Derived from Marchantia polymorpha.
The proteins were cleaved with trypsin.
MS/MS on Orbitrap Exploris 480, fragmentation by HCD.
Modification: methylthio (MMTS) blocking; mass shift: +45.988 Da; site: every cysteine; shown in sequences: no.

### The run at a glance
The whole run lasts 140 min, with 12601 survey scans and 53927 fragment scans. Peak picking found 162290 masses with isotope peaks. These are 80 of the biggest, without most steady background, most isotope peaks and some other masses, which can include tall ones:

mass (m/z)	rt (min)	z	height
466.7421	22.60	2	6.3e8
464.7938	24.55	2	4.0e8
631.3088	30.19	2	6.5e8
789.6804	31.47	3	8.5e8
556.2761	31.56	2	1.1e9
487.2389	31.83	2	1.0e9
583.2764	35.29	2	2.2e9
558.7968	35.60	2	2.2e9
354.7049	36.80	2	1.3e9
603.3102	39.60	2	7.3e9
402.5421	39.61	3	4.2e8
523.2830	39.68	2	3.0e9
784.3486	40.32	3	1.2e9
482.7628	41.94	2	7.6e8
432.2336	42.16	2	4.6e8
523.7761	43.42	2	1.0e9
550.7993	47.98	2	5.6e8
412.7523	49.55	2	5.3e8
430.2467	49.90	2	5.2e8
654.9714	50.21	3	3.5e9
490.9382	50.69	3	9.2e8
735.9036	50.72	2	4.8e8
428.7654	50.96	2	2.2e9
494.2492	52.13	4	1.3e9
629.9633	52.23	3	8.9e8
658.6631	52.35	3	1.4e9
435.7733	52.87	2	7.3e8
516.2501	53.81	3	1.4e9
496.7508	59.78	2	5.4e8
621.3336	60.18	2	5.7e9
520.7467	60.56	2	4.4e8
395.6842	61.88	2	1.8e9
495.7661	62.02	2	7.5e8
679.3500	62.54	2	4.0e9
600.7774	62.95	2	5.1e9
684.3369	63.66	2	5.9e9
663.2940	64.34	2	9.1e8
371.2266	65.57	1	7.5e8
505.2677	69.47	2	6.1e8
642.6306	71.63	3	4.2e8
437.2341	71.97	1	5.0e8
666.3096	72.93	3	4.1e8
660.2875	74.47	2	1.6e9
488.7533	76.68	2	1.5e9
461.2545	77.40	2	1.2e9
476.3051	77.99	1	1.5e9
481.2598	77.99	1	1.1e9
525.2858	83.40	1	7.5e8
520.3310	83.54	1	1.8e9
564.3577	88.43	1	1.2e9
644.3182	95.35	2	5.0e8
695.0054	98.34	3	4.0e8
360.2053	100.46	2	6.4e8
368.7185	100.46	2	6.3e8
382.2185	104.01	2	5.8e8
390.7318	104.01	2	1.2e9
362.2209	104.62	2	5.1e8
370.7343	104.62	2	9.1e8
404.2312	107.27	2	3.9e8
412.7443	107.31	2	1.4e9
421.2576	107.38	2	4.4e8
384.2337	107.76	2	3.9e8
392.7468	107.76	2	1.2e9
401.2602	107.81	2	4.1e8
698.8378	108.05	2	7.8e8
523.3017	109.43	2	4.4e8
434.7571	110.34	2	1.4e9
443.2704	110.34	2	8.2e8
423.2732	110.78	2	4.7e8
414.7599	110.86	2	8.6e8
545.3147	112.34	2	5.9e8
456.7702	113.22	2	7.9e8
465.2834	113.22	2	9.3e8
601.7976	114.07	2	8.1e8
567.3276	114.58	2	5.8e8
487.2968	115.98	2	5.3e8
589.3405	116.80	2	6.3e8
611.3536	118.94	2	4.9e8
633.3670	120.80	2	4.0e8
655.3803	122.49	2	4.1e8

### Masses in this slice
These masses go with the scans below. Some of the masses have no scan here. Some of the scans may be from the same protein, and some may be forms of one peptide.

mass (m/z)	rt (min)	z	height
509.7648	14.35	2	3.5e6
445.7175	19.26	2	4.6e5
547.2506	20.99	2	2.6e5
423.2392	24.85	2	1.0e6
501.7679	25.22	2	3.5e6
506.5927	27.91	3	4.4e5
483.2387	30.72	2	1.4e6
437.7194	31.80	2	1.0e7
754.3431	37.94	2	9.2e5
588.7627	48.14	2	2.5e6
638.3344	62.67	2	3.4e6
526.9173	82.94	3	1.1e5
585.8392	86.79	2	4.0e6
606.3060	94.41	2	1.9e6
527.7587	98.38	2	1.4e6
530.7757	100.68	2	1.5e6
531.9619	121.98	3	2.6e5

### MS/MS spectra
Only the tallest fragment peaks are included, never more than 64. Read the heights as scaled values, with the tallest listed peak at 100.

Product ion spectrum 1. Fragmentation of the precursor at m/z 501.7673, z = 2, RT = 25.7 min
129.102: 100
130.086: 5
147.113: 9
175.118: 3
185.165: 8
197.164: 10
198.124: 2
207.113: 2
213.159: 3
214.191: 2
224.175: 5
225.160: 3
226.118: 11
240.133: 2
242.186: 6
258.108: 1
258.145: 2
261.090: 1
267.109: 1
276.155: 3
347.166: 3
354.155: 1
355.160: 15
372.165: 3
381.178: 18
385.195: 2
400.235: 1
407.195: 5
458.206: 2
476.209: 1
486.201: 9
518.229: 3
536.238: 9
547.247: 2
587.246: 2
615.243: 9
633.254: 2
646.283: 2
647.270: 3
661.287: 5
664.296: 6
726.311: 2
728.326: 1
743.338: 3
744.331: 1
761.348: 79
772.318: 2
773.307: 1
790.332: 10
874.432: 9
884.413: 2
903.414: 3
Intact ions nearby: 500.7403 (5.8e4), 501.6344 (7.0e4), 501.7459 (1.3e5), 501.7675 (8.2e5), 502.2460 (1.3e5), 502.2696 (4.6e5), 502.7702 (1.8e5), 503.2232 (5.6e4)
Fragment ions: 147.113 -> y1; 276.155 -> y2; 407.195 -> y3; 536.238 -> y4; 664.296 -> y5; 761.348 -> y6; 381.178 -> y6^2; 874.432 -> y7; 242.186 -> b2; 129.102 -> y1-H2O; 130.086 -> y1-NH3; 258.145 -> y2-H2O; 518.229 -> y4-H2O; 646.283 -> y5-H2O; 647.270 -> y5-NH3; 743.338 -> y6-H2O; 224.175 -> b2-H2O; 225.160 -> b2-NH3; 214.191 -> a2; 198.124 -> int PQ-CO; 226.118 -> int PQ; 258.108 -> int QE; 261.090 -> int EM; 355.160 -> int PQE; 486.201 -> int PQEM; 615.243 -> int PQEME
Plausible peptides:
1. KLPQEMEK (firm, 99%)

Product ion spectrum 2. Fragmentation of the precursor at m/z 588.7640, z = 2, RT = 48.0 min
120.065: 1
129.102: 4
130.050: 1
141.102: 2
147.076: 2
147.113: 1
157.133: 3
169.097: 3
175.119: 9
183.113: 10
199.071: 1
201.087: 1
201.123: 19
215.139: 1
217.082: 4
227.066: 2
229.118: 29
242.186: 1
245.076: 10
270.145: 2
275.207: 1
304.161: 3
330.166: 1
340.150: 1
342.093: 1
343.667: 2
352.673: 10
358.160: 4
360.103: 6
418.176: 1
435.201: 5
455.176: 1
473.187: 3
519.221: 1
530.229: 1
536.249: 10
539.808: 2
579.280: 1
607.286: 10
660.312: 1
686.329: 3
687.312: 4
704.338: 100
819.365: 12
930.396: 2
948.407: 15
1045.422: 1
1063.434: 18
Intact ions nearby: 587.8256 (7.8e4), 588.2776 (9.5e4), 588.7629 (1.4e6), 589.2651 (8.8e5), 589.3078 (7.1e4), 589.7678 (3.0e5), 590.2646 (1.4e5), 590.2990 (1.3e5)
Fragment ions: 175.119 -> y1; 304.161 -> y2; 435.201 -> y3; 536.249 -> y4; 607.286 -> y5; 704.338 -> y6; 352.673 -> y6^2; 819.365 -> y7; 948.407 -> y8; 1063.434 -> y9; 229.118 -> b2; 358.160 -> b3; 473.187 -> b4; 418.176 -> y3-NH3; 519.221 -> y4-NH3; 686.329 -> y6-H2O; 687.312 -> y6-NH3; 343.667 -> y6-H2O^2; 930.396 -> y8-H2O; 1045.422 -> y9-H2O; 340.150 -> b3-H2O; 455.176 -> b4-H2O; 201.123 -> a2; 330.166 -> a3; 141.102 -> int PA-CO; 169.097 -> int PA; 217.082 -> int DE-CO; 227.066 -> int DE-H2O; 245.076 -> int DE; 270.145 -> int PAT; 342.093 -> int DED-H2O; 360.103 -> int DED; 530.229 -> int PATME
Plausible peptides:
1. LDEDPATMER (firm, 99%)

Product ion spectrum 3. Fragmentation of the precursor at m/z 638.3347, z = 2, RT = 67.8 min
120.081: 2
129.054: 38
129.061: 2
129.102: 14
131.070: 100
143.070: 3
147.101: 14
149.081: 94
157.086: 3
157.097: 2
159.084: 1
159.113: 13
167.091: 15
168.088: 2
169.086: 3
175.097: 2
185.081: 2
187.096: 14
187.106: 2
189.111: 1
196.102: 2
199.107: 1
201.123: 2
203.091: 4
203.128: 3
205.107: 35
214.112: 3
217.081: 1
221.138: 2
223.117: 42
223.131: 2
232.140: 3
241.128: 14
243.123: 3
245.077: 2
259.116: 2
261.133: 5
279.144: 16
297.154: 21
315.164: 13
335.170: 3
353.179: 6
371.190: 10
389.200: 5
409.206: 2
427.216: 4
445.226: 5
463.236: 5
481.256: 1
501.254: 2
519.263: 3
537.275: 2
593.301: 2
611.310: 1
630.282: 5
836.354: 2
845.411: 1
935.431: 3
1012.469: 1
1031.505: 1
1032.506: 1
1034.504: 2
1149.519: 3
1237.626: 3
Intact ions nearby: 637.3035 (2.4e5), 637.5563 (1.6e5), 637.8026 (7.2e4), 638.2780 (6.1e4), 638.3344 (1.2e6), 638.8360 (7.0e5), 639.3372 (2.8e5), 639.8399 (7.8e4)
Fragment ions: none made
Plausible peptides: no peptide assigned

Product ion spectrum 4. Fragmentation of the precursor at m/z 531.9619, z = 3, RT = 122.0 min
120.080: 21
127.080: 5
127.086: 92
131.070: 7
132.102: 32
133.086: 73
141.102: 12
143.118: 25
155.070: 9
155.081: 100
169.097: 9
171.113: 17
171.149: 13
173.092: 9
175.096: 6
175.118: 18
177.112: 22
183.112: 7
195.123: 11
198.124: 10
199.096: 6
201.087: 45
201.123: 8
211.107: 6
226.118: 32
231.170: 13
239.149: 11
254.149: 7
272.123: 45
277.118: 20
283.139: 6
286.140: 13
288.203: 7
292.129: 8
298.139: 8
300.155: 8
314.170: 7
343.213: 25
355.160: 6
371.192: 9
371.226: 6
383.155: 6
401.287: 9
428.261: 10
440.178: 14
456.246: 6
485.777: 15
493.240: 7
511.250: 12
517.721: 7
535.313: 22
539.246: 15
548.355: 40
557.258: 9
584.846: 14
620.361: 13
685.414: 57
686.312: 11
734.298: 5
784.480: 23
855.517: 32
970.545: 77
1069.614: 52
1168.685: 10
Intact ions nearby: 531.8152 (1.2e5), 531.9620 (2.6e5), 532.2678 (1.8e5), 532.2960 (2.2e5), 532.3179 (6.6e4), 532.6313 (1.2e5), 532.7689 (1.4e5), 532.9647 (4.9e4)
Fragment ions: 175.118 -> y1; 288.203 -> y2; 401.287 -> y3; 548.355 -> y4; 685.414 -> y5; 343.213 -> y5^2; 784.480 -> y6; 855.517 -> y7; 428.261 -> y7^2; 970.545 -> y8; 485.777 -> y8^2; 1069.614 -> y9; 535.313 -> y9^2; 1168.685 -> y10; 584.846 -> y10^2; 620.361 -> y11^2; 155.081 -> b2; 226.118 -> b3; 355.160 -> b4; 127.086 -> a2; 198.124 -> a3; 141.102 -> int PA-CO; 143.118 -> int AV-CO; 169.097 -> int PA; 171.113 -> int AV; 173.092 -> int AE-CO; 201.087 -> int AE; 272.123 -> int AEA; 286.140 -> int VDA; 298.139 -> int PAE; 300.155 -> int EAV; 314.170 -> int VVD; 371.192 -> int AEAV; 120.080 -> immonium F
Plausible peptides:
1. GPAEAVVDAVHFILR (firm, 99%)

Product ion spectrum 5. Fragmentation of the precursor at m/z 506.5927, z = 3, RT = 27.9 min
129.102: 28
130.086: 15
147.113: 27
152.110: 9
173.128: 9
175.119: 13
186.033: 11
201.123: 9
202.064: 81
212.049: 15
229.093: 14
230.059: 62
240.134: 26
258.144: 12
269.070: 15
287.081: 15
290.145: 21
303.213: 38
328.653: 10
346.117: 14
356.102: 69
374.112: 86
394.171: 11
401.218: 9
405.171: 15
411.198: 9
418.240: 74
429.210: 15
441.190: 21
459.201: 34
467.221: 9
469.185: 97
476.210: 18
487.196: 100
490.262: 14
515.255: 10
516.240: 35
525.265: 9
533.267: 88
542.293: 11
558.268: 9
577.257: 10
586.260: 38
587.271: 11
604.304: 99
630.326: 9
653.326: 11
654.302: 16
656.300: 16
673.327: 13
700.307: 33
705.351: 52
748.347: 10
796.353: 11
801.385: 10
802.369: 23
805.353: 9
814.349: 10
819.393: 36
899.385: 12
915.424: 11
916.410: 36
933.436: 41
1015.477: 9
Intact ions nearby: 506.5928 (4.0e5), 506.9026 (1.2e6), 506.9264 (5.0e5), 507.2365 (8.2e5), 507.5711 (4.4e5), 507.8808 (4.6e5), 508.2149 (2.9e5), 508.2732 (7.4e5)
Fragment ions: none made
Plausible peptides: unknown

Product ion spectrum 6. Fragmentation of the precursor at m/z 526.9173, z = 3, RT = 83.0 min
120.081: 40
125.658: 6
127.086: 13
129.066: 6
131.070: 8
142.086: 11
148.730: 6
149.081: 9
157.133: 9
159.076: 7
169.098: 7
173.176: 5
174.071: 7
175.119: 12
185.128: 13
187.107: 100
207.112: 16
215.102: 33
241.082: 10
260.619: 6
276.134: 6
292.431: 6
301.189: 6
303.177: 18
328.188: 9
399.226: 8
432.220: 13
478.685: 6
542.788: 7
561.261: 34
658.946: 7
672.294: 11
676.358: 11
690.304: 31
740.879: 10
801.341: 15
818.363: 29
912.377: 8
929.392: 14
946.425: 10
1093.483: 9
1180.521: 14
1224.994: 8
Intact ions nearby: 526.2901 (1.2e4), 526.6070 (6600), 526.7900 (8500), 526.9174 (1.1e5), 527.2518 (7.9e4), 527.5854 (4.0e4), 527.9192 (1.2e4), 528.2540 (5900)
Fragment ions: 175.119 -> y1; 303.177 -> y2; 432.220 -> y3; 561.261 -> y4; 690.304 -> y5; 818.363 -> y6; 946.425 -> y7; 1093.483 -> y8; 1180.521 -> y9; 215.102 -> b2; 328.188 -> b3; 399.226 -> b4; 672.294 -> y5-H2O; 801.341 -> y6-NH3; 929.392 -> y7-NH3; 187.107 -> a2; 157.133 -> int LA-CO; 159.076 -> int AS; 185.128 -> int LA; 276.134 -> int FQ; 120.081 -> immonium F
Plausible peptides:
1. DVLASFQQEEEQR (firm, 99%)

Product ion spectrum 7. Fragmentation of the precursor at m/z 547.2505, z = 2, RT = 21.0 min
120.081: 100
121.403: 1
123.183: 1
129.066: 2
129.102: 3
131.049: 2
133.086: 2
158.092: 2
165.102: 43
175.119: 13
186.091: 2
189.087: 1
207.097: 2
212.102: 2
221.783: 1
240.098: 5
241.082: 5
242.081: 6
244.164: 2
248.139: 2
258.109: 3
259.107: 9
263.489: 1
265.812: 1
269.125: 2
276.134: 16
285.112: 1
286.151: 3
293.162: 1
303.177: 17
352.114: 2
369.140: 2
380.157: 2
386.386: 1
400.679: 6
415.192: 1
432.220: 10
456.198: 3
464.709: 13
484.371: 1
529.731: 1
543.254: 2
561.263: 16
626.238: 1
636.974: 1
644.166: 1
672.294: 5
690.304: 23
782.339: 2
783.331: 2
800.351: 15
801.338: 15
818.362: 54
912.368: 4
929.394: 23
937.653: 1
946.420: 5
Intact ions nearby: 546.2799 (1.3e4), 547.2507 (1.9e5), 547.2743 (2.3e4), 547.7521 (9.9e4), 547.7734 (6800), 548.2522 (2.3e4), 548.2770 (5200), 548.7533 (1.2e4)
Relative to scan 6, this peptide measures about 485.24 Da lighter. Shared peaks include that scan's y1, y2, y3, y4, y5, y6 and y7.
Fragment ions: 175.119 -> y1; 303.177 -> y2; 432.220 -> y3; 561.263 -> y4; 690.304 -> y5; 818.362 -> y6; 946.420 -> y7; 276.134 -> b2; 158.092 -> y1-NH3; 286.151 -> y2-NH3; 415.192 -> y3-NH3; 543.254 -> y4-H2O; 672.294 -> y5-H2O; 800.351 -> y6-H2O; 801.338 -> y6-NH3; 400.679 -> y6-H2O^2; 929.394 -> y7-NH3; 464.709 -> y7-H2O^2; 259.107 -> b2-NH3; 248.139 -> a2; 240.098 -> int QE-H2O; 258.109 -> int QE; 120.081 -> immonium F
Plausible peptides:
1. FQQEEEQR (firm, 99%)

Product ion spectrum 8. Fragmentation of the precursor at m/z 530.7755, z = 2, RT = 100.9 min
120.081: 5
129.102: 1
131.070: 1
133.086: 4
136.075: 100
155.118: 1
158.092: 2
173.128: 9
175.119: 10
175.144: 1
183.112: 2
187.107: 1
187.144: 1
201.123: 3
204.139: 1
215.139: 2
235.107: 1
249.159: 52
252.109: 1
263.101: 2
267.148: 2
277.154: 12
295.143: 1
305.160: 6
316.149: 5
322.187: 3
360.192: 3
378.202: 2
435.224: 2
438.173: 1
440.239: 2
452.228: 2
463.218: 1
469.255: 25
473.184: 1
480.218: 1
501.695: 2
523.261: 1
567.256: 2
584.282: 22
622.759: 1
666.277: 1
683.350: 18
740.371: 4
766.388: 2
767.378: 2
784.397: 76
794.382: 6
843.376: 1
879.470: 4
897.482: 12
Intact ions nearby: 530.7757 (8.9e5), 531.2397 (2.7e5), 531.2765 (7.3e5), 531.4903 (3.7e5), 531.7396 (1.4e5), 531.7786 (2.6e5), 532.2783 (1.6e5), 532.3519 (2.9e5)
Fragment ions: 175.119 -> y1; 322.187 -> y2; 469.255 -> y3; 584.282 -> y4; 683.350 -> y5; 784.397 -> y6; 897.482 -> y7; 277.154 -> b2; 378.202 -> b3; 158.092 -> y1-NH3; 305.160 -> y2-NH3; 452.228 -> y3-NH3; 567.256 -> y4-NH3; 766.388 -> y6-H2O; 767.378 -> y6-NH3; 879.470 -> y7-H2O; 440.239 -> y7-H2O^2; 360.192 -> b3-H2O; 249.159 -> a2; 173.128 -> int TV-CO; 183.112 -> int TV-H2O; 187.144 -> int LT-CO; 201.123 -> int TV; 215.139 -> int LT; 235.107 -> int DF-CO; 263.101 -> int DF; 267.148 -> int FF-CO; 295.143 -> int FF; 316.149 -> int TVD; 463.218 -> int TVDF; 120.081 -> immonium F; 136.075 -> immonium Y
Plausible peptides:
1. YLTVDFFR (firm, 99%)

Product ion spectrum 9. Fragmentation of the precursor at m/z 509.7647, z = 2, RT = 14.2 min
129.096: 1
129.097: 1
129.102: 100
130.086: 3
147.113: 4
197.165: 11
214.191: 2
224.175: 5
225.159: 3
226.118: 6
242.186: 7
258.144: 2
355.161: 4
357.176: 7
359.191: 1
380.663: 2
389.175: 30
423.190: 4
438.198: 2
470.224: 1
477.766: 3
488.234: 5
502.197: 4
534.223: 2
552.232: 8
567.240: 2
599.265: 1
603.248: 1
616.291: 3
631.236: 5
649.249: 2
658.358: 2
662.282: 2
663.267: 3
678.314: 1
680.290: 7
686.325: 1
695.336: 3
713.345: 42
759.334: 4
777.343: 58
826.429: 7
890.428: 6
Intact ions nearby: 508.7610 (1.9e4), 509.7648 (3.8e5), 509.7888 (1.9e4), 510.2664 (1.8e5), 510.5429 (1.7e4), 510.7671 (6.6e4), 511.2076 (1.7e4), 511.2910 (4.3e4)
Relative to scan 1, the neutral mass is about 15.99 Da heavier. Shared peaks include that scan's b2 and y1. Moved by the same mass, divided by the ion's charge: that scan's y3 to 423.190, y4 to 552.232, y5 to 680.290, y6 to 777.343, y6^2 to 389.175.
Fragment ions: 147.113 -> y1; 423.190 -> y3; 552.232 -> y4; 680.290 -> y5; 777.343 -> y6; 389.175 -> y6^2; 890.428 -> y7; 242.186 -> b2; 129.102 -> y1-H2O; 130.086 -> y1-NH3; 258.144 -> y2-H2O; 359.191 -> y3-CH4SO; 488.234 -> y4-CH4SO; 534.223 -> y4-H2O; 616.291 -> y5-CH4SO; 662.282 -> y5-H2O; 663.267 -> y5-NH3; 713.345 -> y6-CH4SO; 759.334 -> y6-H2O; 357.176 -> y6-CH4SO^2; 380.663 -> y6-NH3^2; 826.429 -> y7-CH4SO; 224.175 -> b2-H2O; 225.159 -> b2-NH3; 214.191 -> a2; 477.766 -> precursor-CH4SO^2; 226.118 -> int PQ; 355.161 -> int PQE; 502.197 -> int PQEM[Oxidation]; 631.236 -> int PQEM[Oxidation]E
Plausible peptides:
1. KLPQEM[Oxidation]EK (firm, 99%)

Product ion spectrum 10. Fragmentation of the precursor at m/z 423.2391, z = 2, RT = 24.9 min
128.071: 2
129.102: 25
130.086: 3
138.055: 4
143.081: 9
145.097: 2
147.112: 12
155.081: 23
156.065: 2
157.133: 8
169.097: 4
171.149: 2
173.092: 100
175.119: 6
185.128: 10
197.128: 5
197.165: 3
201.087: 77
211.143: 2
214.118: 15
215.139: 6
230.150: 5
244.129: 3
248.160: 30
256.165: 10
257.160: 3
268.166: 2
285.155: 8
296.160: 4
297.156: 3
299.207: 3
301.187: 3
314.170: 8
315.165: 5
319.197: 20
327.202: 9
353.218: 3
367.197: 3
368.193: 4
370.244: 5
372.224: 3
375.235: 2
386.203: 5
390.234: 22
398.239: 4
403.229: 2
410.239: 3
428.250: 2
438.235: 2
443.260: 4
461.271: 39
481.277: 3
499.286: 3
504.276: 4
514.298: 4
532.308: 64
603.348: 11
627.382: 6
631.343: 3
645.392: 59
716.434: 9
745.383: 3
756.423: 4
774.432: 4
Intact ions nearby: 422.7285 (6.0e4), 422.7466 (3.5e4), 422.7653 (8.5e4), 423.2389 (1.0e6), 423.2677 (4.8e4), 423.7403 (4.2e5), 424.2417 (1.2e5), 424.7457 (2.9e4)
Fragment ions: 147.112 -> y1; 248.160 -> y2; 319.197 -> y3; 390.234 -> y4; 461.271 -> y5; 532.308 -> y6; 645.392 -> y7; 774.432 -> y8; 201.087 -> b2; 314.170 -> b3; 129.102 -> y1-H2O; 130.086 -> y1-NH3; 230.150 -> y2-H2O; 301.187 -> y3-H2O; 372.224 -> y4-H2O; 443.260 -> y5-H2O; 514.298 -> y6-H2O; 627.382 -> y7-H2O; 756.423 -> y8-H2O; 296.160 -> b3-H2O; 367.197 -> b4-H2O; 438.235 -> b5-H2O; 173.092 -> a2; 143.081 -> int AA; 157.133 -> int LA-CO; 185.128 -> int LA; 214.118 -> int AAA; 244.129 -> int AAT; 256.165 -> int LAA; 285.155 -> int AAAA; 315.165 -> int AAAT; 327.202 -> int LAAA
Plausible peptides:
1. AELAAAATK (firm, 99%)

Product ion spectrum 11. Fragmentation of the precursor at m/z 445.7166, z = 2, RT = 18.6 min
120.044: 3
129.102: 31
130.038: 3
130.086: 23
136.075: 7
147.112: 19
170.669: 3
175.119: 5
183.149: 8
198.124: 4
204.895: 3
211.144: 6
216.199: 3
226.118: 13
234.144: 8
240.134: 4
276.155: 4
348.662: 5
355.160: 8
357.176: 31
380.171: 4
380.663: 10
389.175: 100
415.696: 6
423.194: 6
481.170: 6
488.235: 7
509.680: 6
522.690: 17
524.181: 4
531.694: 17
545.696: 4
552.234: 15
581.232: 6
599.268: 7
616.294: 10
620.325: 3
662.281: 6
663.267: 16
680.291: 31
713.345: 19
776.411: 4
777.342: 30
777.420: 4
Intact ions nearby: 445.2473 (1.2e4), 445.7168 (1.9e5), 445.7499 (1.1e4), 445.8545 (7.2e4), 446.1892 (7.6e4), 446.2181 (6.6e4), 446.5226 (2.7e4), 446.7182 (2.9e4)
Compared with scan 9, this peptide measures about 128.10 Da lighter. Shared peaks include that scan's y1, y3, y4, y5, y6 and y6^2.
Fragment ions: 147.112 -> y1; 276.155 -> y2; 423.194 -> y3; 552.234 -> y4; 680.291 -> y5; 777.342 -> y6; 389.175 -> y6^2; 211.144 -> b2; 129.102 -> y1-H2O; 130.086 -> y1-NH3; 488.235 -> y4-CH4SO; 616.294 -> y5-CH4SO; 662.281 -> y5-H2O; 663.267 -> y5-NH3; 713.345 -> y6-CH4SO; 357.176 -> y6-CH4SO^2; 380.171 -> y6-H2O^2; 380.663 -> y6-NH3^2; 183.149 -> a2; 198.124 -> int PQ-CO; 226.118 -> int PQ; 355.160 -> int PQE
Plausible peptides:
1. LPQEM[Oxidation]EK (firm, 99%)

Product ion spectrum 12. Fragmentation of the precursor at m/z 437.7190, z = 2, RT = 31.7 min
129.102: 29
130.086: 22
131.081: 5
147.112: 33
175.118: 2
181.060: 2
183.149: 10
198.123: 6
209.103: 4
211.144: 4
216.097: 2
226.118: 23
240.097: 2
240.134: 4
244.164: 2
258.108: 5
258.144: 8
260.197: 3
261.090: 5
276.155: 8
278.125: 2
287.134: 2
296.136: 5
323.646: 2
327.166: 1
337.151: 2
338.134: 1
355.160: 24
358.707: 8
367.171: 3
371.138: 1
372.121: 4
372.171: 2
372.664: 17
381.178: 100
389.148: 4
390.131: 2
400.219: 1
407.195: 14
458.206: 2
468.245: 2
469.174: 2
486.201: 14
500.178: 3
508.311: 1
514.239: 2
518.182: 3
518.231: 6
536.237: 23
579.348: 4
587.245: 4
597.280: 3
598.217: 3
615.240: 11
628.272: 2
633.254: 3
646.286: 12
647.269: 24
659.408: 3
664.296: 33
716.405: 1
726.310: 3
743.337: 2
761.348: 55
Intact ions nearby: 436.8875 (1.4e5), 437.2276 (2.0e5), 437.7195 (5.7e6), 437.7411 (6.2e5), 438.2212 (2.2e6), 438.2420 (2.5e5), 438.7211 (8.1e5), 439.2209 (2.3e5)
Compared with scan 11, this peptide measures about 16.00 Da lighter. Shared peaks include that scan's b2, y1 and y2. Moved by the same mass, divided by the ion's charge: that scan's y3 to 407.195, y4 to 536.237, y5 to 664.296, y6 to 761.348, y6^2 to 381.178.
Fragment ions: 147.112 -> y1; 276.155 -> y2; 407.195 -> y3; 536.237 -> y4; 664.296 -> y5; 761.348 -> y6; 381.178 -> y6^2; 211.144 -> b2; 468.245 -> b4; 129.102 -> y1-H2O; 130.086 -> y1-NH3; 258.144 -> y2-H2O; 518.231 -> y4-H2O; 646.286 -> y5-H2O; 647.269 -> y5-NH3; 323.646 -> y5-H2O^2; 743.337 -> y6-H2O; 372.171 -> y6-H2O^2; 372.664 -> y6-NH3^2; 183.149 -> a2; 198.123 -> int PQ-CO; 226.118 -> int PQ; 240.097 -> int QE-H2O; 258.108 -> int QE; 261.090 -> int EM; 337.151 -> int PQE-H2O; 355.160 -> int PQE; 371.138 -> int QEM-H2O; 372.121 -> int EME-H2O; 389.148 -> int QEM; 390.131 -> int EME; 486.201 -> int PQEM; 615.240 -> int PQEME
Plausible peptides:
1. LPQEMEK (firm, 99%)

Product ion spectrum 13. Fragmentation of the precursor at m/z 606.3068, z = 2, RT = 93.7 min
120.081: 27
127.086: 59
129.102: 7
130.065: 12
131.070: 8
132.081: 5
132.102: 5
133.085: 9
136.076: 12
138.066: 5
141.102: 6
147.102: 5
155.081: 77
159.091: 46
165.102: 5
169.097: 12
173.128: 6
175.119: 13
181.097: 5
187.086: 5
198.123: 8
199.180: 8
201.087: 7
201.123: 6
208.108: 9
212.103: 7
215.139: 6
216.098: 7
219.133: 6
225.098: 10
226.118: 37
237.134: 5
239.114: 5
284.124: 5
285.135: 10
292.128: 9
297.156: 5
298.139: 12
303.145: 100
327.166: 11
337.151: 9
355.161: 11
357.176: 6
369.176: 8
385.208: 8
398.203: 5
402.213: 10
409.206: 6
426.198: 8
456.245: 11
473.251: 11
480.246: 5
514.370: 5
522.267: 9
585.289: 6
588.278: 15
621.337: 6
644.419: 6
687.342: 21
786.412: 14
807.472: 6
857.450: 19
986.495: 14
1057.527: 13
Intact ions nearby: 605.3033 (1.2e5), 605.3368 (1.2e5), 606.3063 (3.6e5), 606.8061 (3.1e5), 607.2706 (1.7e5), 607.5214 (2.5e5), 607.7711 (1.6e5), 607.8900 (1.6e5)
Relative to scan 4, the neutral mass is about 382.26 Da lighter. Shared peaks include scan 4's b2, b3 and b4. Moved by the same mass: scan 4's y5 to 303.145 (y2 here), y6 to 402.213 (y3 here), y7 to 473.251 (y4 here), y8 to 588.278 (y5 here), y9 to 687.342 (y6 here).
Fragment ions: 303.145 -> y2; 402.213 -> y3; 473.251 -> y4; 588.278 -> y5; 687.342 -> y6; 786.412 -> y7; 857.450 -> y8; 986.495 -> y9; 1057.527 -> y10; 155.081 -> b2; 226.118 -> b3; 355.161 -> b4; 426.198 -> b5; 285.135 -> y2-H2O; 208.108 -> b3-H2O; 337.151 -> b4-H2O; 127.086 -> a2; 198.123 -> a3; 327.166 -> a4; 398.203 -> a5; 141.102 -> int PA-CO; 169.097 -> int PA; 201.087 -> int AE; 237.134 -> int VH; 298.139 -> int PAE; 369.176 -> int PAEA; 385.208 -> int AVVD; 120.081 -> immonium F
Plausible peptides:
1. GPAEAVVDAVHF (firm, 99%)

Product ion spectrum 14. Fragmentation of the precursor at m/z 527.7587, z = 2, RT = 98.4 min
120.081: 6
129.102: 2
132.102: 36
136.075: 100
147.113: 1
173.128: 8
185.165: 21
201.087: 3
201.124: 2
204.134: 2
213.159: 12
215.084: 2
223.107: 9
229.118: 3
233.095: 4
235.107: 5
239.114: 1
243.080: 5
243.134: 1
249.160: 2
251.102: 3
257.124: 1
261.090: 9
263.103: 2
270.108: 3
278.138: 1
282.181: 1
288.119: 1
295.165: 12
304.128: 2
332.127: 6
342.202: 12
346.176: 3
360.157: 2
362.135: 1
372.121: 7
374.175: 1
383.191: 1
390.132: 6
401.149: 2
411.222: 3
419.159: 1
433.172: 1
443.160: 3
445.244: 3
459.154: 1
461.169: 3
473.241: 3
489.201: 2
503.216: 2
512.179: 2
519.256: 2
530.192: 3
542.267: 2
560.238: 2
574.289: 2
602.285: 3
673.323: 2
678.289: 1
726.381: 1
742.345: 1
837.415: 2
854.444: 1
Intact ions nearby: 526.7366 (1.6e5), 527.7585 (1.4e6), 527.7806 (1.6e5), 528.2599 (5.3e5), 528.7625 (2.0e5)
Fragment ions: 132.102 -> y1; 295.165 -> y2; 213.159 -> b2; 342.202 -> b3; 473.241 -> b4; 602.285 -> b5; 673.323 -> b6; 742.345 -> b7-H2O; 185.165 -> a2; 445.244 -> a4; 574.289 -> a5; 201.087 -> int EA; 201.124 -> int VE-CO; 223.107 -> int SY-CO; 229.118 -> int VE; 233.095 -> int EM-CO; 243.080 -> int EM-H2O; 251.102 -> int SY; 261.090 -> int EM; 270.108 -> int EAS-H2O; 288.119 -> int EAS; 332.127 -> int MEA; 360.157 -> int VEM; 372.121 -> int EME-H2O; 390.132 -> int EME; 419.159 -> int MEAS; 461.169 -> int EMEA; 489.201 -> int VEME; 136.075 -> immonium Y
Plausible peptides:
1. LVEMEASYL (firm, 99%)

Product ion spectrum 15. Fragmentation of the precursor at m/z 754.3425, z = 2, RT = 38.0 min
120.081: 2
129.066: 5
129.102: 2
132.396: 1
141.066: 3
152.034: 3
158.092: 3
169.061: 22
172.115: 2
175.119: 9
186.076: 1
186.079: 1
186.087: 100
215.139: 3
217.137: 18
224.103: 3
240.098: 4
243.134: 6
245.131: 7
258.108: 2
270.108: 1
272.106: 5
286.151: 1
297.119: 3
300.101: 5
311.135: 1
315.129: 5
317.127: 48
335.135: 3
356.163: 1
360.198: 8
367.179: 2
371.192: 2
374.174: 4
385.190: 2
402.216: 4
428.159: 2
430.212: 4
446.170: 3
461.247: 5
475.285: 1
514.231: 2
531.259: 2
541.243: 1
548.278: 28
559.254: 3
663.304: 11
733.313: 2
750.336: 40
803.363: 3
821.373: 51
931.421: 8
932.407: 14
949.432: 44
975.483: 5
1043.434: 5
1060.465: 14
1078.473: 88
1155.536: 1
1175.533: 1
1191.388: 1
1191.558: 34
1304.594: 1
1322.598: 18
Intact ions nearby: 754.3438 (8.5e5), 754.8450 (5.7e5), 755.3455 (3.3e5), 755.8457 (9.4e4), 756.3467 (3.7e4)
Fragment ions: 175.119 -> y1; 360.198 -> y3; 461.247 -> y4; 548.278 -> y5; 663.304 -> y6; 750.336 -> y7; 821.373 -> y8; 949.432 -> y9; 1078.473 -> y10; 1191.558 -> y11; 1322.598 -> y12; 186.087 -> b2; 317.127 -> b3; 430.212 -> b4; 559.254 -> b5; 286.151 -> y2-NH3; 733.313 -> y7-NH3; 803.363 -> y8-H2O; 931.421 -> y9-H2O; 932.407 -> y9-NH3; 1060.465 -> y10-H2O; 1304.594 -> y12-H2O; 169.061 -> b2-NH3; 300.101 -> b3-NH3; 541.243 -> b5-H2O; 158.092 -> a2; 402.216 -> a4; 531.259 -> a5; 215.139 -> int IE-CO; 217.137 -> int MI-CO; 240.098 -> int EQ-H2O; 243.134 -> int IE; 245.131 -> int MI; 258.108 -> int EQ; 356.163 -> int MIE-H2O; 371.192 -> int IEQ; 374.174 -> int MIE
Plausible peptides:
1. GQMIEQASDSTGQR (firm, 99%)

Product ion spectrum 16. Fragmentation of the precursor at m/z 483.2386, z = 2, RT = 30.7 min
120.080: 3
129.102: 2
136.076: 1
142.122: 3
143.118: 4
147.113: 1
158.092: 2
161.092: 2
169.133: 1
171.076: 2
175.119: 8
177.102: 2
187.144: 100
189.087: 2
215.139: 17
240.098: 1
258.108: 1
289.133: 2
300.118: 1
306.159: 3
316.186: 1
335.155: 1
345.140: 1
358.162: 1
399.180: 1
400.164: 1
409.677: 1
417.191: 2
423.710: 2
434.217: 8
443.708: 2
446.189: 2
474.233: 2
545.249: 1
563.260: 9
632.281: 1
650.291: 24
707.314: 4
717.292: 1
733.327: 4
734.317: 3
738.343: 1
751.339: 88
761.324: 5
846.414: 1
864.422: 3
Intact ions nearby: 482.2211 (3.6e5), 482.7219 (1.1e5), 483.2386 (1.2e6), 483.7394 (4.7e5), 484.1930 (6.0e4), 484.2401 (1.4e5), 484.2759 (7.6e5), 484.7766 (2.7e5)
Fragment ions: 175.119 -> y1; 306.159 -> y2; 434.217 -> y3; 563.260 -> y4; 650.291 -> y5; 751.339 -> y6; 864.422 -> y7; 215.139 -> b2; 316.186 -> b3; 158.092 -> y1-NH3; 289.133 -> y2-NH3; 417.191 -> y3-NH3; 545.249 -> y4-H2O; 632.281 -> y5-H2O; 733.327 -> y6-H2O; 734.317 -> y6-NH3; 846.414 -> y7-H2O; 423.710 -> y7-H2O^2; 187.144 -> a2; 474.233 -> precursor-H2O^2; 161.092 -> int TS-CO; 171.076 -> int TS-H2O; 189.087 -> int TS; 240.098 -> int EQ-H2O; 258.108 -> int EQ; 345.140 -> int SEQ; 446.189 -> int TSEQ
Plausible peptides:
1. TLTSEQMR (firm, 99%)

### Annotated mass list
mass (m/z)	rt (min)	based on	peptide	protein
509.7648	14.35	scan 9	KLPQEM[Oxidation]EK	Uncharacterized protein (A0AAF6ANV0)
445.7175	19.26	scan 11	LPQEM[Oxidation]EK	Uncharacterized protein (A0AAF6ANV0)
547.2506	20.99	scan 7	FQQEEEQR	26S proteasome non-ATPase regulatory subunit 4 homolog (A0AAF6BJK2)
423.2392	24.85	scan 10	AELAAAATK	Uncharacterized protein (A0AAF6ANV0)
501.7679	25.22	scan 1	KLPQEMEK	Uncharacterized protein (A0AAF6ANV0)
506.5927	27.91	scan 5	unassigned	-
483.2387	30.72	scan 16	TLTSEQMR	Uncharacterized protein (A0AAF6ANV0)
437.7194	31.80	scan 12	LPQEMEK	Uncharacterized protein (A0AAF6ANV0)
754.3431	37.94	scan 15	GQMIEQASDSTGQR	Uncharacterized protein (A0AAF6ANV0)
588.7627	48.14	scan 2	LDEDPATMER	Uncharacterized protein (A0AAF6ANV0)
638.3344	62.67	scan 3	unassigned	-
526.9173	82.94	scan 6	DVLASFQQEEEQR	26S proteasome non-ATPase regulatory subunit 4 homolog (A0AAF6BJK2)
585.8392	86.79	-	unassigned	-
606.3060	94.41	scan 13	GPAEAVVDAVHF	Uncharacterized protein (A0AAF6ANV0)
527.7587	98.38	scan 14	LVEMEASYL	Uncharacterized protein (A0AAF6ANV0)
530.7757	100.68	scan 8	YLTVDFFR	Uncharacterized protein (A0AAF6ANV0)
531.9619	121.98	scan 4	GPAEAVVDAVHFILR	Uncharacterized protein (A0AAF6ANV0)

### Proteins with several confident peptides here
- Scans 1, 2, 4, 8, 9, 10, 11, 12, 13, 14, 15 and 16: 10 peptides of Uncharacterized protein (Mp_1g11000, A0AAF6ANV0). These scans cover residues 419-433, 454-462, 478-500, 575-584, 666-679 and 683-690 of its 711 residues.
- Scans 6 and 7: 2 peptides of 26S proteasome non-ATPase regulatory subunit 4 homolog (Mp_5g18070, A0AAF6BJK2). These scans cover residues 395-407 of its 420 residues.